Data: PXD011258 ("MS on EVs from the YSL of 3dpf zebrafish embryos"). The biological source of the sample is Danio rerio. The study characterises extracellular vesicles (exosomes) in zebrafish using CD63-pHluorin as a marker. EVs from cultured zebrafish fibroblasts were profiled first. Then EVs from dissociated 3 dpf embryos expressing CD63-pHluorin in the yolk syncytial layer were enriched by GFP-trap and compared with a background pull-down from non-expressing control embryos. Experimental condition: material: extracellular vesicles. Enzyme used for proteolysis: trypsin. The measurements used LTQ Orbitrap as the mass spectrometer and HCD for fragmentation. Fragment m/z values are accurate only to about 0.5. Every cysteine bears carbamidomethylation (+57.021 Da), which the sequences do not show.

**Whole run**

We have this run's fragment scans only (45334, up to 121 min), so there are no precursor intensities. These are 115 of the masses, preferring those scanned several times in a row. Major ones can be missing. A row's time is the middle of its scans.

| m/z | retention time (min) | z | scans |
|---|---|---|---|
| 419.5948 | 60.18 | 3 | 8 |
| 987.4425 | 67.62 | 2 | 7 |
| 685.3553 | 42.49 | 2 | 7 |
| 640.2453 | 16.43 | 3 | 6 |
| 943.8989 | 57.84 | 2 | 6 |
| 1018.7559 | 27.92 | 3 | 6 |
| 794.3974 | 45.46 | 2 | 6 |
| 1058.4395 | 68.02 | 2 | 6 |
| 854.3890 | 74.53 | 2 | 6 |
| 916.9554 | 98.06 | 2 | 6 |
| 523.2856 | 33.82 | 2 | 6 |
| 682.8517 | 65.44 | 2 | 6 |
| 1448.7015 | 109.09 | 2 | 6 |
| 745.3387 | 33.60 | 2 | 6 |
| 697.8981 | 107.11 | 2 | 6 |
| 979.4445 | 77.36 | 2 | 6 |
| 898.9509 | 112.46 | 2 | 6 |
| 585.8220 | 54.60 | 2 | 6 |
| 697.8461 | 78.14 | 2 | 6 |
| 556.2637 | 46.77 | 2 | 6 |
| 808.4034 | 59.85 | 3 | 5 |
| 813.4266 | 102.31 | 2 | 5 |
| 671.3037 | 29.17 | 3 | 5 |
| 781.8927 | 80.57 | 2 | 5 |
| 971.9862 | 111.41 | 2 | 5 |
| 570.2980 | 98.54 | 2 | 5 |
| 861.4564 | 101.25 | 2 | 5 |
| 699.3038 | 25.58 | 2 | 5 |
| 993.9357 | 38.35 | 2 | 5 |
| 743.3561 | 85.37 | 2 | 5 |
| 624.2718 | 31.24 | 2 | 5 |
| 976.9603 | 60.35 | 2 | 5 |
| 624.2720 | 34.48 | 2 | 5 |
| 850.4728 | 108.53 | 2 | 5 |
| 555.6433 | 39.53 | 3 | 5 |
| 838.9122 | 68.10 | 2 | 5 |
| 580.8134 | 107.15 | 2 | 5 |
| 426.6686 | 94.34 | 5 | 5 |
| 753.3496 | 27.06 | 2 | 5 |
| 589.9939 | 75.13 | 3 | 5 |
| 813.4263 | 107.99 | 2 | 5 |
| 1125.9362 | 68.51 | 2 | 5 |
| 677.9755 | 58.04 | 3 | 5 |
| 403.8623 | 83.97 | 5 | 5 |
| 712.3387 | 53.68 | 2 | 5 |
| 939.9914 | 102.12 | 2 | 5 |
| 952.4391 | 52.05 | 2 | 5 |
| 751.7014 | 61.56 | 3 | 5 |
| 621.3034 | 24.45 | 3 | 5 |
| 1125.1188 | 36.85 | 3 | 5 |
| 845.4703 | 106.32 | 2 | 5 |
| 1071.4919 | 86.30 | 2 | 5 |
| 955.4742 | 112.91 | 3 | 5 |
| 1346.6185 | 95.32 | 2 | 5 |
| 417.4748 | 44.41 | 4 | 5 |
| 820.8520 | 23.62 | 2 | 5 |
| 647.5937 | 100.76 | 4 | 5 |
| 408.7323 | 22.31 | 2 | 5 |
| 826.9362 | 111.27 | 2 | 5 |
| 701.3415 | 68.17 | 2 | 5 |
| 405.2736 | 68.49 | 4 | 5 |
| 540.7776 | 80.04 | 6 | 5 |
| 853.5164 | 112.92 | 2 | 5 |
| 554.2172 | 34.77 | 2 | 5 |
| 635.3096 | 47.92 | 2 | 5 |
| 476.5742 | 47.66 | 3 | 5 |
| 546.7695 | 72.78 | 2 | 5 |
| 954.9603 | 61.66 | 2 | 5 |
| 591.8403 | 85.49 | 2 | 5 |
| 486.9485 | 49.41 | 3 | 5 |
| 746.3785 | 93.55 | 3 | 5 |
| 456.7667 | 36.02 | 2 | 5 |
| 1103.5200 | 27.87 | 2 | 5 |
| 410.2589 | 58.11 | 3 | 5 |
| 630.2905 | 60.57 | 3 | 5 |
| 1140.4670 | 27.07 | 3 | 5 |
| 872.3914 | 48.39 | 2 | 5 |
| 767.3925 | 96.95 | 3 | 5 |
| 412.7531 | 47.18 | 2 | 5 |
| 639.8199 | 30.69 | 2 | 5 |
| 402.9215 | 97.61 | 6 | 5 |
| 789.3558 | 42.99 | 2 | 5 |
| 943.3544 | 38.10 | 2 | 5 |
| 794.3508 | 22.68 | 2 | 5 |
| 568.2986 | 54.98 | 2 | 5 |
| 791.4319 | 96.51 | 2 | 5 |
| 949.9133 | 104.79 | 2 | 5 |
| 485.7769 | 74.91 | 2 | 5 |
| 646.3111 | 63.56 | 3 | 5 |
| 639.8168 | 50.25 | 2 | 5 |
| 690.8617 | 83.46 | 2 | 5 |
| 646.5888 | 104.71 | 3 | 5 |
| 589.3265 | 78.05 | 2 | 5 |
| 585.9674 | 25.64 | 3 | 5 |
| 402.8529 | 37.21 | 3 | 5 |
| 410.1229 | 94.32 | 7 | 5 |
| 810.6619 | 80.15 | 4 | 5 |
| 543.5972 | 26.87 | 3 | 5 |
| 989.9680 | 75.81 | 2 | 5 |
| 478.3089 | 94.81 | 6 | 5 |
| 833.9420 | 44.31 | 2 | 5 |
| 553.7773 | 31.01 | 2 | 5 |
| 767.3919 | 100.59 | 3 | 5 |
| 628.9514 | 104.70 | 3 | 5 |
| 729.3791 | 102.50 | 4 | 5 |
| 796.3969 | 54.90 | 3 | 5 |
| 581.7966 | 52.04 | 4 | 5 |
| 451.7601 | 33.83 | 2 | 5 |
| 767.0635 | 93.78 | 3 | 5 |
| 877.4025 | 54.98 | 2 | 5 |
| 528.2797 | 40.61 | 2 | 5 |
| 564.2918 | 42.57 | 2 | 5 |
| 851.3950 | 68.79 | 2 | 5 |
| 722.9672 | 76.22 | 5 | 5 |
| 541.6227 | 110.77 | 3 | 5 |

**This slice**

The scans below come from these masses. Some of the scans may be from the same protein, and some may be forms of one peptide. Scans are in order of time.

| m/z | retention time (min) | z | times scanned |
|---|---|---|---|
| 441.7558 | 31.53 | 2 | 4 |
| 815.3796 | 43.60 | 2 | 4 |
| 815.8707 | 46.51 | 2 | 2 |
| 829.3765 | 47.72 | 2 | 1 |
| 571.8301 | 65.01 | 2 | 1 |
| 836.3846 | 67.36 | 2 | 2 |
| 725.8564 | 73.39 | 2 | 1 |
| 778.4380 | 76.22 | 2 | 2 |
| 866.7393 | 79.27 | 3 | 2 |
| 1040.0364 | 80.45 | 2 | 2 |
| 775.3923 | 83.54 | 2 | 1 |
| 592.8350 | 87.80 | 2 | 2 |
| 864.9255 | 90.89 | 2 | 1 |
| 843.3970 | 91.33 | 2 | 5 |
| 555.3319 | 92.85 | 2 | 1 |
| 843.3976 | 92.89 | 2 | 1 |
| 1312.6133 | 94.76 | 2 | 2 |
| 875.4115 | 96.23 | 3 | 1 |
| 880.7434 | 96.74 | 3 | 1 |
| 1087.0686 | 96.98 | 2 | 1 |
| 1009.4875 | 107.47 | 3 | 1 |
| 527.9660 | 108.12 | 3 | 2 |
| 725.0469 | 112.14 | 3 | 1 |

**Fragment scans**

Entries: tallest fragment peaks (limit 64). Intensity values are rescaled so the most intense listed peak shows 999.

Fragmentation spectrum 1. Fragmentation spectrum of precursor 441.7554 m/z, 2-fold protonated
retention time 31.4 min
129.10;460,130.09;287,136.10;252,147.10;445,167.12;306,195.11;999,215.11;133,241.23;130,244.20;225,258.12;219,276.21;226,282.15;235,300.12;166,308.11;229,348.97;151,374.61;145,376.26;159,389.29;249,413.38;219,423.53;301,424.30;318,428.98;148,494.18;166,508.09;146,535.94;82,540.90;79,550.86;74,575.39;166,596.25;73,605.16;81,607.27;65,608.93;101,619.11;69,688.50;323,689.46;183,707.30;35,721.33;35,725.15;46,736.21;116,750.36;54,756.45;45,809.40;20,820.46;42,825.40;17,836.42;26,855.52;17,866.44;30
Fragment assignments:
| m/z | ion |
|---|---|
| 147.10 | y(1) +K |
| 276.21 | y(2) +E |
| 389.29 | y(3) +L |
| 575.39 | y(5) +SV |
| 688.50 | y(6) +I |
| 413.38 | y(7)^2 +H |
| 195.11 | b(2) +GH |
| 308.11 | b(3) +I |
| 494.18 | b(5) +SV |
| 607.27 | b(6) +L |
| 129.10 | y(1)-H2O |
| 258.12 | y(2)-H2O |
| 167.12 | a(2) |
| 689.46 | y(6) isotope |
Candidate: GHISVLEK
How sure: 99%
Source protein: Apolipoprotein Bb, tandem duplicate 1 isoform X1 (apobb.1, A0A8M2B7H0)

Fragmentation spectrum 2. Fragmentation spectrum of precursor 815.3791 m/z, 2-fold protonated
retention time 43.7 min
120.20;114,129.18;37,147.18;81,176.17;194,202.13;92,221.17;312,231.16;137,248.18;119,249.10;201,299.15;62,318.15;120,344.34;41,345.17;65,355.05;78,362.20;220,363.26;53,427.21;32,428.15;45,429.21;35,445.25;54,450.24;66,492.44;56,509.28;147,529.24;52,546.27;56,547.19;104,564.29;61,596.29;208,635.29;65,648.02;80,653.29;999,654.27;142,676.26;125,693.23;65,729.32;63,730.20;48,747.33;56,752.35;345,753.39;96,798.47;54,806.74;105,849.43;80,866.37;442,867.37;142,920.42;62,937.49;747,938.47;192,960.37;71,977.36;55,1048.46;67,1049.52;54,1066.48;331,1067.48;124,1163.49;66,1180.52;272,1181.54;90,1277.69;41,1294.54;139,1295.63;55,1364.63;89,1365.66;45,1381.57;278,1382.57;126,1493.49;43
Fragment assignments:
| m/z | ion |
|---|---|
| 147.18 | y(1) +K |
| 248.18 | y(2) +T |
| 362.20 | y(3) +N |
| 509.28 | y(4) +F |
| 596.29 | y(5) +S |
| 653.29 | y(6) +G |
| 752.35 | y(7) +V |
| 866.37 | y(8) +N |
| 937.49 | y(9) +A |
| 1066.48 | y(10) +E |
| 1180.52 | y(11) +N |
| 1294.54 | y(12) +N |
| 648.02 | y(12)^2 |
| 1381.57 | y(13) +S |
| 249.10 | b(2) +FT |
| 450.24 | b(4) +SN |
| 564.29 | b(5) +N |
| 693.23 | b(6) +E |
| 977.36 | b(9) +ANV |
| 1382.57 | b(13) |
| 129.18 | y(1)-H2O |
| 345.17 | y(3)-NH3 |
| 635.29 | y(6)-H2O |
| 849.43 | y(8)-NH3 |
| 920.42 | y(9)-NH3 |
| 1048.46 | y(10)-H2O |
| 1163.49 | y(11)-NH3 |
| 1277.69 | y(12)-NH3 |
| 318.15 | b(3)-H2O |
| 546.27 | b(5)-H2O |
| 547.19 | b(5)-NH3 |
| 676.26 | b(6)-NH3 |
| 747.33 | b(7)-NH3 |
| 960.37 | b(9)-NH3 |
| 221.17 | a(2) |
| 231.16 | b(2)-H2O or y(2)-NH3 |
| 1364.63 | y(13)-NH3 or b(13)-H2O |
| 363.26 | y(3) isotope |
| 654.27 | y(6) isotope |
| 753.39 | y(7) isotope |
| 867.37 | y(8) isotope |
| 938.47 | y(9) isotope |
| 1067.48 | y(10) isotope |
| 1181.54 | y(11) isotope |
| 1295.63 | y(12) isotope |
Candidate: FTSNNEANVGSFNTK
How sure: 99%
Source protein: Apolipoprotein Bb, tandem duplicate 1 isoform X1 (apobb.1, A0A8M2B7H0)

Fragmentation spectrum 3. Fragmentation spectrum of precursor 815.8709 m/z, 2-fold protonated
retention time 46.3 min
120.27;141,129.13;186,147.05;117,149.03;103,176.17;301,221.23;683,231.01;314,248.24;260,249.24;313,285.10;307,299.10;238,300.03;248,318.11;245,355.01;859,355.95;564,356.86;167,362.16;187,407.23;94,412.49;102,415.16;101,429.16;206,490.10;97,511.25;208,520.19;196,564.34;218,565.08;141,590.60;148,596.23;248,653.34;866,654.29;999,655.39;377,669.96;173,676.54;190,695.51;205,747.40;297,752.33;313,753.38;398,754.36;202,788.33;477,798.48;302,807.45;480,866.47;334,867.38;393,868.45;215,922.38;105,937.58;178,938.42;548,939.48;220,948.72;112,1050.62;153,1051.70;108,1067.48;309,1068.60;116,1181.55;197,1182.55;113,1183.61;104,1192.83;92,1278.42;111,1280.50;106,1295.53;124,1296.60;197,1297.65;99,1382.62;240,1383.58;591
Relative to scan 2, this peptide measures about 0.98 Da heavier. The peaks in common include scan 2's b(2), b(5), y(1), y(2), y(3), y(5), y(6) and y(7).
Fragment assignments:
| m/z | ion |
|---|---|
| 147.05 | y(1) +K |
| 248.24 | y(2) +T |
| 362.16 | y(3) +N |
| 596.23 | y(5) +SF |
| 653.34 | y(6) +G |
| 752.33 | y(7) +V |
| 867.38 | y(8) +N(deam) |
| 938.42 | y(9) +A |
| 1067.48 | y(10) +E |
| 1181.55 | y(11) +N |
| 1295.53 | y(12) +N |
| 1382.62 | y(13) +S |
| 249.24 | b(2) +FT |
| 564.34 | b(5) +SNN |
| 1383.58 | b(13) |
| 129.13 | y(1)-H2O |
| 231.01 | b(2)-H2O |
| 318.11 | b(3)-H2O |
| 221.23 | a(2) |
| 868.45 | y(8) isotope |
| 939.48 | y(9) isotope |
| 1068.60 | y(10) isotope |
| 1182.55 | y(11) isotope |
Candidate: FTSNNEAN(deam)VGSFNTK
How sure: 85%
Other possibilities: anything else - 15%
Source protein: Apolipoprotein Bb, tandem duplicate 1 isoform X1 (apobb.1, A0A8M2B7H0)

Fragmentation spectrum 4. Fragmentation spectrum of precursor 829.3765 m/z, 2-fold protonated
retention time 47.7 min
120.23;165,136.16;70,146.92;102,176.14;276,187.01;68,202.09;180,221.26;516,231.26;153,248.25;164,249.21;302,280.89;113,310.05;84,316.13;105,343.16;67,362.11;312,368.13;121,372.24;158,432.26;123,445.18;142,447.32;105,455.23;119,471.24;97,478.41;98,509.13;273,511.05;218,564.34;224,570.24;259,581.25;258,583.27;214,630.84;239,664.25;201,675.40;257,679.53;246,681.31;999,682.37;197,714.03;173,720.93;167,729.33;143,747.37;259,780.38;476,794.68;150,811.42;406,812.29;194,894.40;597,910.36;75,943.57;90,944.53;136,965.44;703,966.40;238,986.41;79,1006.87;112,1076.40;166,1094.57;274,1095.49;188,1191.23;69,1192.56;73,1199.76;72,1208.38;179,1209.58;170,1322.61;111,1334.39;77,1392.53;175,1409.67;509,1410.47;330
Compared with scan 2, the neutral mass is about 27.99 Da heavier. Recurring here: scan 2's b(2), b(5), y(1), y(2), y(3) and y(4). Moved by the same mass: that scan's y(6) to 681.31, y(7) to 780.38, y(8) to 894.40, y(9) to 965.44, y(10) to 1094.57.
Fragment assignments:
| m/z | ion |
|---|---|
| 146.92 | y(1) +K |
| 248.25 | y(2) +T |
| 362.11 | y(3) +N |
| 509.13 | y(4) +F |
| 681.31 | y(6) +GS(fo) |
| 780.38 | y(7) +V |
| 894.40 | y(8) +N |
| 965.44 | y(9) +A |
| 1094.57 | y(10) +E |
| 1208.38 | y(11) +N |
| 1322.61 | y(12) +N |
| 1409.67 | y(13) +S |
| 249.21 | b(2) +FT |
| 564.34 | b(5) +SNN |
| 664.25 | y(6)-NH3 |
| 1076.40 | y(10)-H2O |
| 432.26 | b(4)-H2O |
| 675.40 | b(6)-H2O |
| 221.26 | a(2) |
| 231.26 | b(2)-H2O or y(2)-NH3 |
| 1392.53 | b(13)-H2O or y(13)-NH3 |
| 682.37 | y(6) isotope |
| 966.40 | y(9) isotope |
| 1095.49 | y(10) isotope |
| 1410.47 | y(13) isotope |
Candidate: FTSNNEANVGS(fo)FNTK
How sure: 85%
Other possibilities: anything else - 15%
Source protein: Apolipoprotein Bb, tandem duplicate 1 isoform X1 (apobb.1, A0A8M2B7H0)

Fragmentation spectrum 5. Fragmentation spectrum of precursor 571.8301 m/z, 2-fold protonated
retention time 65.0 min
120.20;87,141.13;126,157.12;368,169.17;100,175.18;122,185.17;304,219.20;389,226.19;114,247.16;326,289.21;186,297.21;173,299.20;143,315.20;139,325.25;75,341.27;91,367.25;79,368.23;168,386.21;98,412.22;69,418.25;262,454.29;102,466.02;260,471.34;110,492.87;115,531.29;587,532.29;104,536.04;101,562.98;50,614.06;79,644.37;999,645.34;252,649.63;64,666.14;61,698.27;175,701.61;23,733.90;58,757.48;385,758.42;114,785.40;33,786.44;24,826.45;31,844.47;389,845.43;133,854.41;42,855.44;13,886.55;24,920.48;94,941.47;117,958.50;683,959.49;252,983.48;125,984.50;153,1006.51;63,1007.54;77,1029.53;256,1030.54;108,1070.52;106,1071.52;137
Fragment assignments:
| m/z | ion |
|---|---|
| 175.18 | y(1) +R |
| 289.21 | y(2) +N |
| 418.25 | y(3) +E |
| 531.29 | y(4) +L |
| 644.37 | y(5) +L |
| 757.48 | y(6) +L |
| 844.47 | y(7) +S |
| 958.50 | y(8) +N |
| 1029.53 | y(9) +A |
| 185.17 | b(2) +LA |
| 299.20 | b(3) +N |
| 386.21 | b(4) +S |
| 854.41 | b(8) |
| 826.45 | y(7)-H2O |
| 941.47 | y(8)-NH3 |
| 368.23 | b(4)-H2O |
| 157.12 | a(2) |
| 562.98 | parent-H2O^2 |
| 532.29 | y(4) isotope |
| 645.34 | y(5) isotope |
| 758.42 | y(6) isotope |
| 845.43 | y(7) isotope |
| 855.44 | b(8) isotope |
| 959.49 | y(8) isotope |
| 1030.54 | y(9) isotope |
Candidate: LANSLLLENR
How sure: 99%
Source protein: Apolipoprotein Bb, tandem duplicate 1 isoform X1 (apobb.1, A0A8M2B7H0)

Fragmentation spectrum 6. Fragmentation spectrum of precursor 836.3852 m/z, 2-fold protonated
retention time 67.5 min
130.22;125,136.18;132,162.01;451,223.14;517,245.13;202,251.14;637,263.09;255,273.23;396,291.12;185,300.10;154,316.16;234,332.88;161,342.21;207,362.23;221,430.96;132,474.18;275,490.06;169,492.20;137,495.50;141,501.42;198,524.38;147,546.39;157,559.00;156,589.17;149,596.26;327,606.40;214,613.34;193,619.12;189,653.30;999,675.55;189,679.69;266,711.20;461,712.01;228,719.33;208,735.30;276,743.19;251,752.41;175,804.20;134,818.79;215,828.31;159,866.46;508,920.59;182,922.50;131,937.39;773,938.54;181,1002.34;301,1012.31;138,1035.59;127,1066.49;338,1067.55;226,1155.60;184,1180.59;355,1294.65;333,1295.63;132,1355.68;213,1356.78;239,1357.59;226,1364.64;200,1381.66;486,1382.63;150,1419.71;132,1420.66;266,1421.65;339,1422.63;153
Compared with scan 2, this peptide measures about 42.01 Da heavier. Shared peaks include scan 2's y(6), y(7), y(8), y(9), y(10), y(11), y(12) and y(13). Moved by the same mass: scan 2's b(2) to 291.12, b(4) to 492.20, b(5) to 606.40, b(6) to 735.30.
Fragment assignments:
| m/z | ion |
|---|---|
| 362.23 | y(3) +NTK |
| 596.26 | y(5) +SF |
| 653.30 | y(6) +G |
| 752.41 | y(7) +V |
| 866.46 | y(8) +N |
| 937.39 | y(9) +A |
| 1066.49 | y(10) +E |
| 1180.59 | y(11) +N |
| 1294.65 | y(12) +N |
| 1381.66 | y(13) +S |
| 291.12 | b(2) +(ac)-FT |
| 492.20 | b(4) +SN |
| 606.40 | b(5) +N |
| 735.30 | b(6) +E |
| 1364.64 | y(13)-NH3 |
| 474.18 | b(4)-H2O |
| 589.17 | b(5)-NH3 |
| 162.01 | a(1) |
| 263.09 | a(2) |
| 938.54 | y(9) isotope |
| 1067.55 | y(10) isotope |
| 1295.63 | y(12) isotope |
| 1382.63 | y(13) isotope |
Candidate: (ac)-FTSNNEANVGSFNTK
How sure: 80%
Other possibilities: anything else - 20%
Source protein: Apolipoprotein Bb, tandem duplicate 1 isoform X1 (apobb.1, A0A8M2B7H0), if the peptide is right

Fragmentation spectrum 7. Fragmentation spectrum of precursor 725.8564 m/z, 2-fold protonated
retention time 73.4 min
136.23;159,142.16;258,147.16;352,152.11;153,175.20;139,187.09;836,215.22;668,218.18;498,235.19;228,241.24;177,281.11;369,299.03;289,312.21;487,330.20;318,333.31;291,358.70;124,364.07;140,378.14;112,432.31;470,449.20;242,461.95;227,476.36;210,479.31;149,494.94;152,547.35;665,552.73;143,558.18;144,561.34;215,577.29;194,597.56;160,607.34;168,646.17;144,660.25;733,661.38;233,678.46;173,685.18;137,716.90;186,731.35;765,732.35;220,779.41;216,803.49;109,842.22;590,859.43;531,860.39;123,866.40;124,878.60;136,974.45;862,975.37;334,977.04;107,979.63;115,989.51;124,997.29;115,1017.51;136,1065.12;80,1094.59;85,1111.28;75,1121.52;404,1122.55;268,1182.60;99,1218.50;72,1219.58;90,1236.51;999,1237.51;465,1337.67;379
Fragment assignments:
| m/z | ion |
|---|---|
| 147.16 | y(1) +K |
| 218.18 | y(2) +A |
| 333.31 | y(3) +D |
| 432.31 | y(4) +V |
| 547.35 | y(5) +D |
| 660.25 | y(6) +I |
| 731.35 | y(7) +A |
| 859.43 | y(8) +Q |
| 974.45 | y(9) +D |
| 1121.52 | y(10) +F |
| 561.34 | y(10)^2 |
| 1236.51 | y(11) +D |
| 1337.67 | y(12) +T |
| 215.22 | b(2) +LT |
| 330.20 | b(3) +D |
| 1218.50 | y(11)-H2O |
| 1219.58 | y(11)-NH3 |
| 312.21 | b(3)-H2O |
| 187.09 | a(2) |
| 449.20 | a(4) |
| 716.90 | parent-H2O^2 |
| 661.38 | y(6) isotope |
| 732.35 | y(7) isotope |
| 860.39 | y(8) isotope |
| 975.37 | y(9) isotope |
| 1122.55 | y(10) isotope |
| 1237.51 | y(11) isotope |
Candidate: LTDFDQAIDVDAK
How sure: 99%
Source protein: Apolipoprotein Bb, tandem duplicate 1 isoform X1 (apobb.1, A0A8M2B7H0)

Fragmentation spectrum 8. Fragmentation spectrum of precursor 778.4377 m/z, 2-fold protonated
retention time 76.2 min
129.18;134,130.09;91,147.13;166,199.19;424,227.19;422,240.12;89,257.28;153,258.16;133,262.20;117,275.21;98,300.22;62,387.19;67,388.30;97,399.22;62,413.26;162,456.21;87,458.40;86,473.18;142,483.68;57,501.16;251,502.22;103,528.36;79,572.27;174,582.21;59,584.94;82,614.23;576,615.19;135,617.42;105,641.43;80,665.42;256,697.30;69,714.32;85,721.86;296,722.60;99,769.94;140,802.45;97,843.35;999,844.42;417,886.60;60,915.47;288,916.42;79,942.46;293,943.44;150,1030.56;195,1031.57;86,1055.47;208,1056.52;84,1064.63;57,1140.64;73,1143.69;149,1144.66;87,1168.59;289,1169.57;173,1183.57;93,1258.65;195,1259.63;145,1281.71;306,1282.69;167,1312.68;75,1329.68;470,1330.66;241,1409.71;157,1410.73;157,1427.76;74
Fragment assignments:
| m/z | ion |
|---|---|
| 147.13 | y(1) +K |
| 275.21 | y(2) +Q |
| 388.30 | y(3) +I |
| 802.45 | y(6) +REE |
| 915.47 | y(7) +I |
| 458.40 | y(7)^2 |
| 1030.56 | y(8) +D |
| 1143.69 | y(9) +I |
| 572.27 | y(9)^2 |
| 1258.65 | y(10) +D |
| 1329.68 | y(11) +A |
| 665.42 | y(11)^2 |
| 721.86 | y(12)^2 +L |
| 227.19 | b(2) +IL |
| 413.26 | b(4) +AD |
| 641.43 | b(6) +ID |
| 1168.59 | b(10) |
| 584.94 | b(10)^2 |
| 1281.71 | b(11) +I |
| 1409.71 | b(12) +Q |
| 1312.68 | y(11)-NH3 |
| 199.19 | a(2) |
| 1140.64 | a(10) |
| 916.42 | y(7) isotope |
| 1031.57 | y(8) isotope |
| 1144.66 | y(9) isotope |
| 1169.57 | b(10) isotope |
| 1259.63 | y(10) isotope |
| 1282.69 | b(11) isotope |
| 1330.66 | y(11) isotope |
| 1410.73 | b(12) isotope |
Candidate: ILADIDIREEIQK
How sure: 99%
Source protein: Apolipoprotein Bb, tandem duplicate 1 isoform X1 (apobb.1, A0A8M2B7H0)

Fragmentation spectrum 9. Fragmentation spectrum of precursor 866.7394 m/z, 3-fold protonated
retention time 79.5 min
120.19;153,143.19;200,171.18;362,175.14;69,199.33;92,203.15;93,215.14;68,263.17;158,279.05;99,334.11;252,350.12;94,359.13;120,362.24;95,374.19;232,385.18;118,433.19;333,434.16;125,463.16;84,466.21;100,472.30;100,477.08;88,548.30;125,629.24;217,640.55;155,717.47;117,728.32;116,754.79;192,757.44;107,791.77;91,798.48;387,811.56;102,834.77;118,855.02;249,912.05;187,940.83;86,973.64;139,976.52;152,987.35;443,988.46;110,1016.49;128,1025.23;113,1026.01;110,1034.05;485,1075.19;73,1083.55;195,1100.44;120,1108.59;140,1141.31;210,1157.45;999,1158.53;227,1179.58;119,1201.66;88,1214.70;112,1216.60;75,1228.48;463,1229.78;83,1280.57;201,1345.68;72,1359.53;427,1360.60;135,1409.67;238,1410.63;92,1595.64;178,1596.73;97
Fragment assignments:
| m/z | ion |
|---|---|
| 466.21 | y(4) |
| 629.24 | y(5) +Y |
| 728.32 | y(6) +V |
| 1108.59 | y(9) +NEH |
| 1179.58 | y(10) +A |
| 1280.57 | y(11) +T |
| 1409.67 | y(12) +E |
| 754.79 | y(13)^2 +V |
| 1595.64 | y(14) +S |
| 798.48 | y(14)^2 |
| 855.02 | y(15)^2 +L |
| 912.05 | y(16)^2 +N |
| 1034.05 | y(18)^2 +DE |
| 1083.55 | y(19)^2 +V |
| 1141.31 | y(20)^2 +D |
| 1214.70 | y(21)^2 +F |
| 171.18 | b(2) +VA |
| 433.19 | b(4) +FD |
| 1075.19 | y(19)-NH3^2 |
| 143.19 | a(2) |
| 120.19 | immonium F |
| 434.16 | b(4) isotope |
| 1410.63 | y(12) isotope |
| 1596.73 | y(14) isotope |
Candidate: VAFDVDENLSVETANEHVYATM(ox)K
How sure: 99%
Source protein: Apolipoprotein Bb, tandem duplicate 1 isoform X1 (apobb.1, A0A8M2B7H0)

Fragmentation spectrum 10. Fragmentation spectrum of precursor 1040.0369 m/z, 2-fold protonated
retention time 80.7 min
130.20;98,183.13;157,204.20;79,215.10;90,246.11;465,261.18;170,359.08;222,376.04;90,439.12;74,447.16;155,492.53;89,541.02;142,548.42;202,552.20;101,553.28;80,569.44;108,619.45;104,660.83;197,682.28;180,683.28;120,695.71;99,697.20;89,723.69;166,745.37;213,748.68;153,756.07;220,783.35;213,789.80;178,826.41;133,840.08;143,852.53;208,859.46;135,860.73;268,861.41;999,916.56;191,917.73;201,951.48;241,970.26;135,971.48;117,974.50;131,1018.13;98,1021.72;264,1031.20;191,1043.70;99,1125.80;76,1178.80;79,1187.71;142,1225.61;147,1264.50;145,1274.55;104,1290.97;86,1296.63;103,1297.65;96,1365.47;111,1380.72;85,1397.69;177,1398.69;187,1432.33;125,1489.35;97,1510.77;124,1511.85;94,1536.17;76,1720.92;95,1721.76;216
Fragment assignments:
| m/z | ion |
|---|---|
| 261.18 | y(2) +NK |
| 376.04 | y(3) +D |
| 447.16 | y(4) +A |
| 548.42 | y(5) +T |
| 1225.61 | y(11) |
| 1296.63 | y(12) +A |
| 1397.69 | y(13) +T |
| 1510.77 | y(14) +L |
| 756.07 | y(14)^2 |
| 1720.92 | y(16) +PI |
| 861.41 | y(16)^2 |
| 917.73 | y(17)^2 +L |
| 974.50 | y(18)^2 +N |
| 246.11 | b(2) +MN |
| 569.44 | b(5) +LPI |
| 682.28 | b(6) +L |
| 783.35 | b(7) +T |
| 1380.72 | y(13)-NH3 |
| 439.12 | b(4)-NH3 |
| 552.20 | b(5)-NH3 |
| 951.48 | b(9)-NH3 |
| 826.41 | a(8) |
| 1125.80 | a(11) |
| 359.08 | b(3) or y(3)-NH3 |
| 1031.20 | parent-H2O^2 |
| 1297.65 | y(12) isotope |
| 1398.69 | y(13) isotope |
| 1511.85 | y(14) isotope |
Candidate: MNLPILTANANHQLTADNK
How sure: 99%
Source protein: Apolipoprotein Bb, tandem duplicate 1 isoform X1 (apobb.1, A0A8M2B7H0)

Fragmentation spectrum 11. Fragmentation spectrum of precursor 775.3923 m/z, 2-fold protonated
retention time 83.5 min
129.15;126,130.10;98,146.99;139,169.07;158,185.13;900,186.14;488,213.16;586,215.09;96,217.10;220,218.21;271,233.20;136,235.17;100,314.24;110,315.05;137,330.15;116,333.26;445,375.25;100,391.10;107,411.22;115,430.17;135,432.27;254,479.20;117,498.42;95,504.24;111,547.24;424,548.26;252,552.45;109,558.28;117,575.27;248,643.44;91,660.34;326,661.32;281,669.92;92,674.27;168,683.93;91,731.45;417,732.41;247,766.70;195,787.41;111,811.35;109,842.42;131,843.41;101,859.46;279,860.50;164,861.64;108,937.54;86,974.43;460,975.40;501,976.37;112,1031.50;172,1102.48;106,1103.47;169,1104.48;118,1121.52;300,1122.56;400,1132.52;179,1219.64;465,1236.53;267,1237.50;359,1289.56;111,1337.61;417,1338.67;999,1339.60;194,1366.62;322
Compared with scan 7, this peptide measures about 99.07 Da heavier. The peaks in common include scan 7's y(5), y(6), y(7), y(8), y(9), y(10), y(11) and y(12). Shifted by that mass: scan 7's b(2) to 314.24 (b(3) here).
Fragment assignments:
| m/z | ion |
|---|---|
| 146.99 | y(1) +K |
| 218.21 | y(2) +A |
| 333.26 | y(3) +D |
| 432.27 | y(4) +V |
| 547.24 | y(5) +D |
| 660.34 | y(6) +I |
| 731.45 | y(7) +A |
| 859.46 | y(8) +Q |
| 430.17 | y(8)^2 |
| 974.43 | y(9) +D |
| 1121.52 | y(10) +F |
| 1236.53 | y(11) +D |
| 1337.61 | y(12) +T |
| 213.16 | b(2) +VL |
| 314.24 | b(3) +T |
| 129.15 | y(1)-H2O |
| 842.42 | y(8)-NH3 |
| 552.45 | y(10)-H2O^2 |
| 411.22 | b(4)-H2O |
| 558.28 | b(5)-H2O |
| 185.13 | a(2) |
| 732.41 | y(7) isotope |
| 860.50 | y(8) isotope |
Candidate: VLTDFDQAIDVDAK
How sure: 99%
Source protein: Apolipoprotein Bb, tandem duplicate 1 isoform X1 (apobb.1, A0A8M2B7H0)

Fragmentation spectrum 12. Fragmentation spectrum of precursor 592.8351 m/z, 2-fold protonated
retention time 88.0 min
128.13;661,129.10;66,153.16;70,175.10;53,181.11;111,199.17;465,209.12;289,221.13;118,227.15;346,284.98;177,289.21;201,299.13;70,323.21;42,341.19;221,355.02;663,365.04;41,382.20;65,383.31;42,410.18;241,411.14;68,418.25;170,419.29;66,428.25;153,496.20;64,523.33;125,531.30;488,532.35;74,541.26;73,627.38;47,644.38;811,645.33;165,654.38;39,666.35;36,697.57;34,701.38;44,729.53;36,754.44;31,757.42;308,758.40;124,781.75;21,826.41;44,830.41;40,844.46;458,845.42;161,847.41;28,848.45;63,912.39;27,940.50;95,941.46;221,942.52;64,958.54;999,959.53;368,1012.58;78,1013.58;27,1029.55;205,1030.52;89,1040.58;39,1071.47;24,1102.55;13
Against scan 5, this peptide measures about 42.01 Da heavier. The peaks in common include scan 5's y(2), y(3), y(4), y(5), y(6), y(7), y(8) and y(9). Shifted by that mass: that scan's b(2) to 227.15, b(3) to 341.19, b(4) to 428.25.
Fragment assignments:
| m/z | ion |
|---|---|
| 175.10 | y(1) +R |
| 289.21 | y(2) +N |
| 418.25 | y(3) +E |
| 531.30 | y(4) +L |
| 644.38 | y(5) +L |
| 757.42 | y(6) +L |
| 844.46 | y(7) +S |
| 958.54 | y(8) +N |
| 1029.55 | y(9) +A |
| 227.15 | b(2) +(ac)-LA |
| 341.19 | b(3) +N |
| 428.25 | b(4) +S |
| 541.26 | b(5) +L |
| 654.38 | b(6) +L |
| 627.38 | y(5)-NH3 |
| 826.41 | y(7)-H2O |
| 940.50 | y(8)-H2O |
| 941.46 | y(8)-NH3 |
| 1012.58 | y(9)-NH3 |
| 209.12 | b(2)-H2O |
| 323.21 | b(3)-H2O |
| 410.18 | b(4)-H2O |
| 523.33 | b(5)-H2O |
| 128.13 | a(1) |
| 199.17 | a(2) |
| 419.29 | y(3) isotope |
| 532.35 | y(4) isotope |
| 645.33 | y(5) isotope |
| 758.40 | y(6) isotope |
| 845.42 | y(7) isotope |
| 942.52 | y(8)-NH3 isotope |
| 959.53 | y(8) isotope |
| 1013.58 | y(9)-NH3 isotope |
| 1030.52 | y(9) isotope |
Candidate: (ac)-LANSLLLENR
How sure: 80%
Other possibilities: anything else - 20%
Source protein: Apolipoprotein Bb, tandem duplicate 1 isoform X1 (apobb.1, A0A8M2B7H0), if the peptide is right

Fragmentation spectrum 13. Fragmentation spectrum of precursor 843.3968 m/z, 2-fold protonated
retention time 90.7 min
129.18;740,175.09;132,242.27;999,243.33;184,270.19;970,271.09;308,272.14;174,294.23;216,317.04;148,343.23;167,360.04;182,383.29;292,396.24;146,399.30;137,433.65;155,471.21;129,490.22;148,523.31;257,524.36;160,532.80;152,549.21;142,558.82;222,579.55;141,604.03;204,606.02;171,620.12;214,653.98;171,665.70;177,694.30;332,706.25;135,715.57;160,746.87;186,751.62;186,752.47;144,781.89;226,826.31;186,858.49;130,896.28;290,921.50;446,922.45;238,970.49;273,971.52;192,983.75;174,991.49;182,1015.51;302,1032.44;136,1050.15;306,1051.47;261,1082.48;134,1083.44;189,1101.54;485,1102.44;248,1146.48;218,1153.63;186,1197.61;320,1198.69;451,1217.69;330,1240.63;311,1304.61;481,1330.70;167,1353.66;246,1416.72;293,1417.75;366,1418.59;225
Fragment assignments:
| m/z | ion |
|---|---|
| 490.22 | y(4) |
| 921.50 | y(8) |
| 1197.61 | y(10) +FE |
| 1082.48 | b(10) |
| 129.18 | y(1)-H2O |
| 1032.44 | y(9)-H2O |
| 471.21 | b(5)-H2O |
| 922.45 | y(8) isotope |
Candidate: AAQSMFEGLM(ox)NTLEK
How sure: 90%
Source protein: Apolipoprotein Bb, tandem duplicate 1 isoform X1 (apobb.1, A0A8M2B7H0)

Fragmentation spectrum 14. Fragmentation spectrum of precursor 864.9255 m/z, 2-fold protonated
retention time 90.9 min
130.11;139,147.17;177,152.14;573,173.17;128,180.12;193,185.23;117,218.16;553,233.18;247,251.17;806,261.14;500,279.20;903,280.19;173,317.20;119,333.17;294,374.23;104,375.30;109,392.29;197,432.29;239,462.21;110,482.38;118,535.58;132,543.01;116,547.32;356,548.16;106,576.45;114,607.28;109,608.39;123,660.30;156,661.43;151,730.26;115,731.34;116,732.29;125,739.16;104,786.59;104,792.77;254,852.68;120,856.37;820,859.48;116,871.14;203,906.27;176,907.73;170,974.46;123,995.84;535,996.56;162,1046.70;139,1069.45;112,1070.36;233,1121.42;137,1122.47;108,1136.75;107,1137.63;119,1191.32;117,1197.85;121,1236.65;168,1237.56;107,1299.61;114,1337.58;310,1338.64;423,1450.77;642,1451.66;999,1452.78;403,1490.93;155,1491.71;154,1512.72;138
Against scan 11, this peptide measures about 179.07 Da heavier. Shared peaks include scan 11's y(4), y(5), y(6), y(7), y(8), y(9), y(11) and y(12). Shifted by that mass: scan 11's b(2) to 392.29 (b(3) here).
Fragment assignments:
| m/z | ion |
|---|---|
| 147.17 | y(1) +K |
| 218.16 | y(2) +A |
| 333.17 | y(3) +D |
| 432.29 | y(4) +V |
| 547.32 | y(5) +D |
| 660.30 | y(6) +I |
| 731.34 | y(7) +A |
| 859.48 | y(8) +Q |
| 974.46 | y(9) +D |
| 1236.65 | y(11) +DF |
| 1337.58 | y(12) +T |
| 1450.77 | y(13) +L |
| 180.12 | b(1) +(ac)-H |
| 279.20 | b(2) +V |
| 392.29 | b(3) +L |
| 608.39 | b(5) +TD |
| 1069.45 | b(9) |
| 130.11 | y(1)-NH3 |
| 261.14 | b(2)-H2O |
| 374.23 | b(3)-H2O |
| 152.14 | a(1) |
| 251.17 | a(2) |
| 856.37 | parent-H2O^2 |
| 548.16 | y(5) isotope |
| 1237.56 | y(11) isotope |
Candidate: (ac)-HVLTDFDQAIDVDAK
How sure: 85%
Other possibilities: anything else - 15%
Source protein: Apolipoprotein Bb, tandem duplicate 1 isoform X1 (apobb.1, A0A8M2B7H0)

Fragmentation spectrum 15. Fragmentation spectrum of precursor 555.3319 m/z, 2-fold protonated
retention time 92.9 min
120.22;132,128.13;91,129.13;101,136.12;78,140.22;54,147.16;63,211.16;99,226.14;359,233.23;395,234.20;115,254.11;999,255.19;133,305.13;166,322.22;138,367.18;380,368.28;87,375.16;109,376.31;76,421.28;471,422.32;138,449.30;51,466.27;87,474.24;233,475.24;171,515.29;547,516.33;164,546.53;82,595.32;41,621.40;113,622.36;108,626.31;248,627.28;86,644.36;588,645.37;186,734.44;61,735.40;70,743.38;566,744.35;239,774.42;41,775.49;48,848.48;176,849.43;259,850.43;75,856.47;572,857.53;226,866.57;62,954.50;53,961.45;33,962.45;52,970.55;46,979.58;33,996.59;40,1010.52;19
Fragment assignments:
| m/z | ion |
|---|---|
| 147.16 | y(1) +K |
| 305.13 | y(3) +SA |
| 515.29 | y(5) +PL |
| 644.36 | y(6) +E |
| 743.38 | y(7) +V |
| 856.47 | y(8) +L |
| 970.55 | y(9) +N |
| 140.22 | b(1) +(+26)-L |
| 254.11 | b(2) +N |
| 367.18 | b(3) +L |
| 466.27 | b(4) +V |
| 595.32 | b(5) +E |
| 129.13 | y(1)-H2O |
| 626.31 | y(6)-H2O |
| 449.30 | b(4)-NH3 |
| 226.14 | a(2) |
| 546.53 | parent-H2O^2 |
| 368.28 | b(3) isotope |
| 516.33 | y(5) isotope |
| 645.37 | y(6) isotope |
| 744.35 | y(7) isotope |
| 857.53 | y(8) isotope |
Candidate: (+26)-LNLVEPLSAK
How sure: 85%
Other possibilities: anything else - 15%
Source protein: Apolipoprotein Bb, tandem duplicate 1 isoform X1 (apobb.1, A0A8M2B7H0)

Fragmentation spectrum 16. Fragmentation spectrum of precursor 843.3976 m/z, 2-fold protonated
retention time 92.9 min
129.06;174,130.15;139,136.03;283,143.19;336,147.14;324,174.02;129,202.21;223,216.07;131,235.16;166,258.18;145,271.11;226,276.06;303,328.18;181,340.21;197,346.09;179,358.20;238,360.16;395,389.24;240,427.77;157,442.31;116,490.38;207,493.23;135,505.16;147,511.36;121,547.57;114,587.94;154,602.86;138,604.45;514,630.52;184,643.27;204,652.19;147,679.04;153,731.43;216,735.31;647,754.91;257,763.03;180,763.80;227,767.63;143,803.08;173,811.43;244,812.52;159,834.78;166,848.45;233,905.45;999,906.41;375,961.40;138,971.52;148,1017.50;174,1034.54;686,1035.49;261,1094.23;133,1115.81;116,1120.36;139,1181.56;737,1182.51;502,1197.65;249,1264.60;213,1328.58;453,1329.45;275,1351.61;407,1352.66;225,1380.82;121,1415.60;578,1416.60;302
Fragment assignments:
| m/z | ion |
|---|---|
| 147.14 | y(1) +K |
| 276.06 | y(2) +E |
| 389.24 | y(3) +L |
| 490.38 | y(4) +T |
| 604.45 | y(5) +N |
| 735.31 | y(6) +M |
| 848.45 | y(7) +L |
| 905.45 | y(8) +G |
| 1034.54 | y(9) +E |
| 1181.56 | y(10) +F |
| 1328.58 | y(11) +M(ox) |
| 1415.60 | y(12) +S |
| 143.19 | b(2) +AA |
| 271.11 | b(3) +Q |
| 358.20 | b(4) +S |
| 505.16 | b(5) +M(ox) |
| 652.19 | b(6) +F |
| 129.06 | y(1)-H2O |
| 258.18 | y(2)-H2O |
| 1017.50 | y(9)-NH3 |
| 340.21 | b(4)-H2O |
| 906.41 | y(8) isotope |
| 1035.49 | y(9) isotope |
| 1182.51 | y(10) isotope |
| 1329.45 | y(11) isotope |
| 1416.60 | y(12) isotope |
Candidate: AAQSM(ox)FEGLMNTLEK
How sure: 99%
Source protein: Apolipoprotein Bb, tandem duplicate 1 isoform X1 (apobb.1, A0A8M2B7H0)

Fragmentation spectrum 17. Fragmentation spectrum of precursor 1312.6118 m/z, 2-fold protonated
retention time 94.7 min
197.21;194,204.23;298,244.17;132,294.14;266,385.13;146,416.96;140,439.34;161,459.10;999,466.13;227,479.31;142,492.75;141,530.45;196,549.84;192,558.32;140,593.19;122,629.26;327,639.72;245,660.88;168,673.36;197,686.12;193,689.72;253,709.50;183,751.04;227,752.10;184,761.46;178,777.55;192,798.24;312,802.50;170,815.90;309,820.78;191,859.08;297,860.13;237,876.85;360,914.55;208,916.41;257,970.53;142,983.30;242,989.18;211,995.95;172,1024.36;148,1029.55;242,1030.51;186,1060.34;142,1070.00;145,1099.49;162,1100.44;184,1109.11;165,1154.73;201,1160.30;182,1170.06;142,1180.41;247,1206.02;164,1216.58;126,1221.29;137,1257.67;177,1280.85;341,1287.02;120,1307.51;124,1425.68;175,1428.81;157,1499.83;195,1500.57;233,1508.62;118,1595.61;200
Compared with scan 9, this peptide measures about 26.01 Da heavier. Recurring here: that scan's y(4), y(5), y(11), y(14) and y(14)^2. Shifted by that mass: scan 9's b(2) to 197.21, b(4) to 459.10.
Fragment assignments:
| m/z | ion |
|---|---|
| 294.14 | y(2) +M(ox)K |
| 466.13 | y(4) +AT |
| 629.26 | y(5) +Y |
| 1280.85 | y(11) |
| 1508.62 | y(13) +VE |
| 1595.61 | y(14) +S |
| 798.24 | y(14)^2 |
| 197.21 | b(2) +(+26)-VA |
| 459.10 | b(4) +FD |
| 558.32 | b(5) +V |
| 673.36 | b(6) +D |
| 802.50 | b(7) +E |
| 916.41 | b(8) +N |
| 1029.55 | b(9) +L |
| 1099.49 | b(10)-NH3 |
| 1499.83 | b(14)-NH3 |
| 1030.51 | b(9) isotope |
Candidate: (+26)-VAFDVDENLSVETANEHVYATM(ox)K
How sure: 90%
Source protein: Apolipoprotein Bb, tandem duplicate 1 isoform X1 (apobb.1, A0A8M2B7H0)

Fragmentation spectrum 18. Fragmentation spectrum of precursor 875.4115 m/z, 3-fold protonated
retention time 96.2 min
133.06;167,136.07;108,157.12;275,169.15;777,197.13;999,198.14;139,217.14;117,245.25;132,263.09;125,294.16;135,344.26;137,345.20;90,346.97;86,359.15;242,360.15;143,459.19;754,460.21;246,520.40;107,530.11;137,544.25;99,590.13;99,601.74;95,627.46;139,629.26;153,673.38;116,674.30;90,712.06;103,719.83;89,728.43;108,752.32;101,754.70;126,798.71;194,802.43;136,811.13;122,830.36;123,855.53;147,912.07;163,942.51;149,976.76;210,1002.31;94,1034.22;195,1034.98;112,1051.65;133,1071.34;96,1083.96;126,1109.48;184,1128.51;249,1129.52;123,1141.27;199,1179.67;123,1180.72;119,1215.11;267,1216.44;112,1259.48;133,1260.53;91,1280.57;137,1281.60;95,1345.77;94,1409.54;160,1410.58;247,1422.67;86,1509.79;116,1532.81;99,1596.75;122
The same neutral mass as scan 17, in a different charge state. The peaks in common include scan 17's b(2), b(4), b(6), b(7), y(2), y(5), y(11) and y(14)^2.
Fragment assignments:
| m/z | ion |
|---|---|
| 294.16 | y(2) +M(ox)K |
| 629.26 | y(5) +YAT |
| 728.43 | y(6) +V |
| 1280.57 | y(11) |
| 1409.54 | y(12) +E |
| 754.70 | y(13)^2 +V |
| 798.71 | y(14)^2 +S |
| 912.07 | y(16)^2 +NL |
| 976.76 | y(17)^2 +E |
| 1034.22 | y(18)^2 +D |
| 1083.96 | y(19)^2 +V |
| 1141.27 | y(20)^2 +D |
| 197.13 | b(2) +(+26)-VA |
| 344.26 | b(3) +F |
| 459.19 | b(4) +D |
| 673.38 | b(6) +VD |
| 802.43 | b(7) +E |
| 169.15 | a(2) |
| 136.07 | immonium Y |
| 460.21 | b(4) isotope |
| 1281.60 | y(11) isotope |
Candidate: (+26)-VAFDVDENLSVETANEHVYATM(ox)K
How sure: 90%
Source protein: Apolipoprotein Bb, tandem duplicate 1 isoform X1 (apobb.1, A0A8M2B7H0)

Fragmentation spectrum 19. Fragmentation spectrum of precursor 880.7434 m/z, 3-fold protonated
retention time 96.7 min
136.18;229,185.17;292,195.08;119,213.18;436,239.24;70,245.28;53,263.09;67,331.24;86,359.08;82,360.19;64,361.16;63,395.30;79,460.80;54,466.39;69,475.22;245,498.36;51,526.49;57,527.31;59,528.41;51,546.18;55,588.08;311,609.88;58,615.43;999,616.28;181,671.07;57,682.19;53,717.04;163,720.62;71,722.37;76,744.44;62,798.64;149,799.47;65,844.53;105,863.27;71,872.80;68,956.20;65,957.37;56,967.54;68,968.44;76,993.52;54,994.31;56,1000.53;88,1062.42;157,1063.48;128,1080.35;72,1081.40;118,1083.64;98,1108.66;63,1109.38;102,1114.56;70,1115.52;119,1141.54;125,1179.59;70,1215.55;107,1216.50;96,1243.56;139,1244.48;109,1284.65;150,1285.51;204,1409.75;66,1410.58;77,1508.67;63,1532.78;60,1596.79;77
Compared with scan 9, this peptide measures about 42.01 Da heavier. The peaks in common include that scan's y(4), y(9), y(10), y(12), y(14)^2 and y(19)^2. Moved by the same mass: scan 9's b(2) to 213.18, b(4) to 475.22.
Fragment assignments:
| m/z | ion |
|---|---|
| 395.30 | y(3) +TM(ox)K |
| 466.39 | y(4) +A |
| 994.31 | y(8) |
| 1108.66 | y(9) +N |
| 1179.59 | y(10) +A |
| 1409.75 | y(12) +ET |
| 1508.67 | y(13) +V |
| 798.64 | y(14)^2 +S |
| 1083.64 | y(19)^2 |
| 213.18 | b(2) +(ac)-VA |
| 475.22 | b(4) +FD |
| 1532.78 | b(14) |
| 967.54 | y(17)-H2O^2 |
| 195.08 | b(2)-H2O |
| 1115.52 | b(10)-NH3 |
| 722.37 | b(13)-H2O^2 |
| 185.17 | a(2) |
| 136.18 | immonium Y |
Candidate: (ac)-VAFDVDENLSVETANEHVYATM(ox)K
How sure: 85%
Other possibilities: anything else - 15%
Source protein: Apolipoprotein Bb, tandem duplicate 1 isoform X1 (apobb.1, A0A8M2B7H0)

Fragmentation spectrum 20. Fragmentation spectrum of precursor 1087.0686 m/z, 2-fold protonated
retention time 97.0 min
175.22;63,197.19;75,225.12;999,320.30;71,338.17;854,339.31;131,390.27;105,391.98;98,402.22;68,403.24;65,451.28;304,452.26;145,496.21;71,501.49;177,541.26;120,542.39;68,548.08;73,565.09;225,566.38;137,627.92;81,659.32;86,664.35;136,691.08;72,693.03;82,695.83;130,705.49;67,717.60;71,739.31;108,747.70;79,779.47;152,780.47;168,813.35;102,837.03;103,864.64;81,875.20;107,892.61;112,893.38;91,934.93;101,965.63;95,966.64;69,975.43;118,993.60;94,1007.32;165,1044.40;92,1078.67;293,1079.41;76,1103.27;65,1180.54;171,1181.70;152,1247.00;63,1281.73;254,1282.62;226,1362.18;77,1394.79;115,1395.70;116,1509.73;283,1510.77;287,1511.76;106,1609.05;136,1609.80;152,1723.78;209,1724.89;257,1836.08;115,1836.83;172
Fragment assignments:
| m/z | ion |
|---|---|
| 175.22 | y(1) +R |
| 402.22 | y(3) +NL |
| 501.49 | y(4) +V |
| 717.60 | y(6) +TD |
| 965.63 | y(8) +TF |
| 1180.54 | y(10) +SQ |
| 1281.73 | y(11) +T |
| 1394.79 | y(12) +I |
| 1509.73 | y(13) +D |
| 1609.05 | y(14) +V |
| 1836.08 | y(16) +LN |
| 225.12 | b(2) +SH |
| 338.17 | b(3) +I |
| 451.28 | b(4) +L |
| 565.09 | b(5) +N |
| 664.35 | b(6) +V |
| 779.47 | b(7) +D |
| 892.61 | b(8) +I |
| 993.60 | b(9) +T |
| 837.03 | b(15)^2 |
| 320.30 | b(3)-H2O |
| 197.19 | a(2) |
| 864.64 | y(7) or a(8) |
| 975.43 | b(9)-H2O or y(17)^2 |
| 966.64 | y(8) isotope |
| 1181.70 | y(10) isotope |
| 1282.62 | y(11) isotope |
| 1395.70 | y(12) isotope |
| 1510.77 | y(13) isotope |
Candidate: SHILNVDITSQTFTDVNLR
How sure: 99%
Source protein: Apolipoprotein Bb, tandem duplicate 1 isoform X1 (apobb.1, A0A8M2B7H0)

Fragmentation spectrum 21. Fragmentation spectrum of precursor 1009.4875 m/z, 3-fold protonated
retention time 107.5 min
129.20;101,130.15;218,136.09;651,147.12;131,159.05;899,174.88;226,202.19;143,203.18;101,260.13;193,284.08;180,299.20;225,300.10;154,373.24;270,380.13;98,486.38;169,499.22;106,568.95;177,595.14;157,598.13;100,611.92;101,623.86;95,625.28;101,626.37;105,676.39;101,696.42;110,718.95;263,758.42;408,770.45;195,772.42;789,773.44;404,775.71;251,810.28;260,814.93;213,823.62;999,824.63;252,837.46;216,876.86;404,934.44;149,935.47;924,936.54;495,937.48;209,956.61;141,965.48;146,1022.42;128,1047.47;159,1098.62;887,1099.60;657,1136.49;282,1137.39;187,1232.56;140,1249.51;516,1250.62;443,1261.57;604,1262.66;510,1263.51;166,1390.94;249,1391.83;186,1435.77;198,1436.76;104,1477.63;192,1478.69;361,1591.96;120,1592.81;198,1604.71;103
Fragment assignments:
| m/z | ion |
|---|---|
| 147.12 | y(1) +K |
| 260.13 | y(2) +L |
| 373.24 | y(3) +I |
| 486.38 | y(4) +I |
| 772.42 | y(7) +GND |
| 935.47 | y(8) +Y |
| 1098.62 | y(9) +Y |
| 1261.57 | y(10) +Y |
| 1477.63 | y(12) +SE |
| 595.14 | b(5) |
| 1136.49 | b(10) |
| 568.95 | b(10)^2 |
| 1249.51 | b(11) +L |
| 625.28 | b(11)^2 |
| 1435.77 | b(12) +W |
| 775.71 | b(13)^2 +N |
| 1232.56 | b(11)-NH3 |
| 136.09 | immonium Y |
| 159.05 | immonium W |
| 773.44 | y(7) isotope |
| 936.54 | y(8) isotope |
| 1099.60 | y(9) isotope |
| 1137.39 | b(10) isotope |
| 1250.62 | b(11) isotope |
| 1262.66 | y(10) isotope |
| 1436.76 | b(12) isotope |
Candidate: TTYNDKLNADLWNSEYYYGNDIILK
How sure: 98%
Source protein: Apolipoprotein Bb, tandem duplicate 1 isoform X1 (apobb.1, A0A8M2B7H0)

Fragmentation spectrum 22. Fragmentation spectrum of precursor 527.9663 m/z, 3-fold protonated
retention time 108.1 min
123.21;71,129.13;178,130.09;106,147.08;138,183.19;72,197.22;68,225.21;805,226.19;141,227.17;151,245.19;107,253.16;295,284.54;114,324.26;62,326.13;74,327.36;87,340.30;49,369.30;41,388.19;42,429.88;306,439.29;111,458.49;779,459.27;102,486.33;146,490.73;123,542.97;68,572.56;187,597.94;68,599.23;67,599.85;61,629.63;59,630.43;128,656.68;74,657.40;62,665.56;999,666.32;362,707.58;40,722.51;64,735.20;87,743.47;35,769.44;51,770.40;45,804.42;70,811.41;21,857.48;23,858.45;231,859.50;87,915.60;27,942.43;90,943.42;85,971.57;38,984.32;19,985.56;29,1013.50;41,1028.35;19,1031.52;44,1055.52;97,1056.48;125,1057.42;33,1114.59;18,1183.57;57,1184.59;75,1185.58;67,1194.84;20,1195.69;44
Relative to scan 8, this peptide measures about 26.02 Da heavier. Recurring here: scan 8's y(1), y(3), y(7), y(7)^2, y(9)^2 and y(11)^2. Moved by the same mass, divided by the ion's charge: scan 8's b(2) to 253.16, b(4) to 439.29, b(10)^2 to 597.94.
Fragment assignments:
| m/z | ion |
|---|---|
| 147.08 | y(1) +K |
| 388.19 | y(3) +IQ |
| 915.60 | y(7) |
| 458.49 | y(7)^2 |
| 572.56 | y(9)^2 +ID |
| 665.56 | y(11)^2 +AD |
| 253.16 | b(2) +(+26)-IL |
| 324.26 | b(3) +A |
| 439.29 | b(4) +D |
| 597.94 | b(10)^2 |
| 129.13 | y(1)-H2O |
| 1013.50 | y(8)-NH3 |
| 225.21 | a(2) |
Candidate: (+26)-ILADIDIREEIQK
How sure: 80%
Other possibilities: anything else - 20%
Source protein: Apolipoprotein Bb, tandem duplicate 1 isoform X1 (apobb.1, A0A8M2B7H0), if the peptide is right

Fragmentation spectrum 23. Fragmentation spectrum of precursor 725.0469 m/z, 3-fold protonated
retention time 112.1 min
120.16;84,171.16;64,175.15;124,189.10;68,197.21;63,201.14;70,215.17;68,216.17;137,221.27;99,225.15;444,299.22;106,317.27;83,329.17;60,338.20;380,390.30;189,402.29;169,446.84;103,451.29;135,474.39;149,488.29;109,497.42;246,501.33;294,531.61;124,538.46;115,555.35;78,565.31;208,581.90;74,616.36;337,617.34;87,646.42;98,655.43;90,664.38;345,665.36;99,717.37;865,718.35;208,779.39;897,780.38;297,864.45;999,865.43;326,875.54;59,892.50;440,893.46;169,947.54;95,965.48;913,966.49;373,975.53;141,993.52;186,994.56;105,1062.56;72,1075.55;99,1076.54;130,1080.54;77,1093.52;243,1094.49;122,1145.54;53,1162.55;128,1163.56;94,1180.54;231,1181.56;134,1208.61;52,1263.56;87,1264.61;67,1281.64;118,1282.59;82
Same neutral mass as scan 20, at another charge, but 15 min later. Recurring here: scan 20's b(9), y(1), y(3), y(4), y(6), y(8), y(10) and y(11).
Fragment assignments:
| m/z | ion |
|---|---|
| 175.15 | y(1) +R |
| 402.29 | y(3) +NL |
| 501.33 | y(4) +V |
| 616.36 | y(5) +D |
| 717.37 | y(6) +T |
| 864.45 | y(7) +F |
| 965.48 | y(8) +T |
| 1093.52 | y(9) +Q |
| 1180.54 | y(10) +S |
| 1281.64 | y(11) +T |
| 225.15 | b(2) +SH |
| 338.20 | b(3) +I |
| 451.29 | b(4) +L |
| 565.31 | b(5) +N |
| 664.38 | b(6) +V |
| 390.30 | b(7)^2 +D |
| 892.50 | b(8) +I |
| 446.84 | b(8)^2 |
| 993.52 | b(9) +T |
| 497.42 | b(9)^2 |
| 1080.54 | b(10) +S |
| 1208.61 | b(11) +Q |
| 655.43 | b(12)^2 +T |
| 947.54 | y(8)-H2O |
| 1075.55 | y(9)-H2O |
| 1076.54 | y(9)-NH3 |
| 538.46 | y(9)-H2O^2 |
| 1162.55 | y(10)-H2O |
| 581.90 | y(10)-H2O^2 |
| 875.54 | b(8)-NH3 |
| 488.29 | b(9)-H2O^2 |
| 1062.56 | b(10)-H2O |
| 197.21 | a(2) |
| 646.42 | b(6)-H2O or b(12)-H2O^2 |
| 779.39 | b(7) or b(14)^2 |
| 120.16 | immonium F |
| 617.34 | y(5) isotope |
| 665.36 | b(6) isotope |
| 718.35 | y(6) isotope |
| 865.43 | y(7) isotope |
| 893.46 | b(8) isotope |
| 966.49 | y(8) isotope |
| 994.56 | b(9) isotope |
| 1094.49 | y(9) isotope |
| 1163.56 | y(10)-H2O isotope |
| 1181.56 | y(10) isotope |
| 1282.59 | y(11) isotope |
Candidate: SHILNVDITSQTFTDVNLR
How sure: 99%
Source protein: Apolipoprotein Bb, tandem duplicate 1 isoform X1 (apobb.1, A0A8M2B7H0)

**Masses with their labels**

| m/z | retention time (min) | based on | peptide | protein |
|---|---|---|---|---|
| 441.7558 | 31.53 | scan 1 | GHISVLEK | apobb.1 |
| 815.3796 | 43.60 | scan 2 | FTSNNEANVGSFNTK | apobb.1 |
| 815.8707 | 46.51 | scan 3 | FTSNNEAN(deam)VGSFNTK | apobb.1 |
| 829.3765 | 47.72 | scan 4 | FTSNNEANVGS(fo)FNTK | apobb.1 |
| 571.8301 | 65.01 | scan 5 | LANSLLLENR | apobb.1 |
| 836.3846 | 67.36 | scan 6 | (ac)-FTSNNEANVGSFNTK (uncertain) | apobb.1, if the peptide is right |
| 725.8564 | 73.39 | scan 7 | LTDFDQAIDVDAK | apobb.1 |
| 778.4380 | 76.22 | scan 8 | ILADIDIREEIQK | apobb.1 |
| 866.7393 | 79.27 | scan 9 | VAFDVDENLSVETANEHVYATM(ox)K | apobb.1 |
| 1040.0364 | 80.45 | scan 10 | MNLPILTANANHQLTADNK | apobb.1 |
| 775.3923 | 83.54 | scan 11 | VLTDFDQAIDVDAK | apobb.1 |
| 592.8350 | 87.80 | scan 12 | (ac)-LANSLLLENR (uncertain) | apobb.1, if the peptide is right |
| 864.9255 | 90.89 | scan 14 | (ac)-HVLTDFDQAIDVDAK | apobb.1 |
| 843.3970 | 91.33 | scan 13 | AAQSMFEGLM(ox)NTLEK | apobb.1 |
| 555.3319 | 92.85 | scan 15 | (+26)-LNLVEPLSAK | apobb.1 |
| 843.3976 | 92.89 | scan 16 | AAQSM(ox)FEGLMNTLEK | apobb.1 |
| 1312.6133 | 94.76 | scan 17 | (+26)-VAFDVDENLSVETANEHVYATM(ox)K | apobb.1 |
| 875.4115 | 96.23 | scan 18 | (+26)-VAFDVDENLSVETANEHVYATM(ox)K | apobb.1 |
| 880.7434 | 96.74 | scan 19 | (ac)-VAFDVDENLSVETANEHVYATM(ox)K | apobb.1 |
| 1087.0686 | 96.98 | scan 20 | SHILNVDITSQTFTDVNLR | apobb.1 |
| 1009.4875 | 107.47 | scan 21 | TTYNDKLNADLWNSEYYYGNDIILK | apobb.1 |
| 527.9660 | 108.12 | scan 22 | (+26)-ILADIDIREEIQK (uncertain) | apobb.1, if the peptide is right |
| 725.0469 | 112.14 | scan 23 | SHILNVDITSQTFTDVNLR | apobb.1 |

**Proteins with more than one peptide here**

- Scans 1, 2, 3, 4, 5, 7, 8, 9, 10, 11, 13, 14, 15, 16, 17, 18, 19, 20, 21 and 23: 13 peptides of Apolipoprotein Bb, tandem duplicate 1 isoform X1 (apobb.1, A0A8M2B7H0). These scans cover residues 2359-2371, 2700-2724, 2740-2747, 2868-2877, 2972-2986, 3052-3061, 3090-3108, 3205-3242, 3378-3396 and 3468-3482 of its 3739 residues. Scans 6, 12 and 22 may belong here too.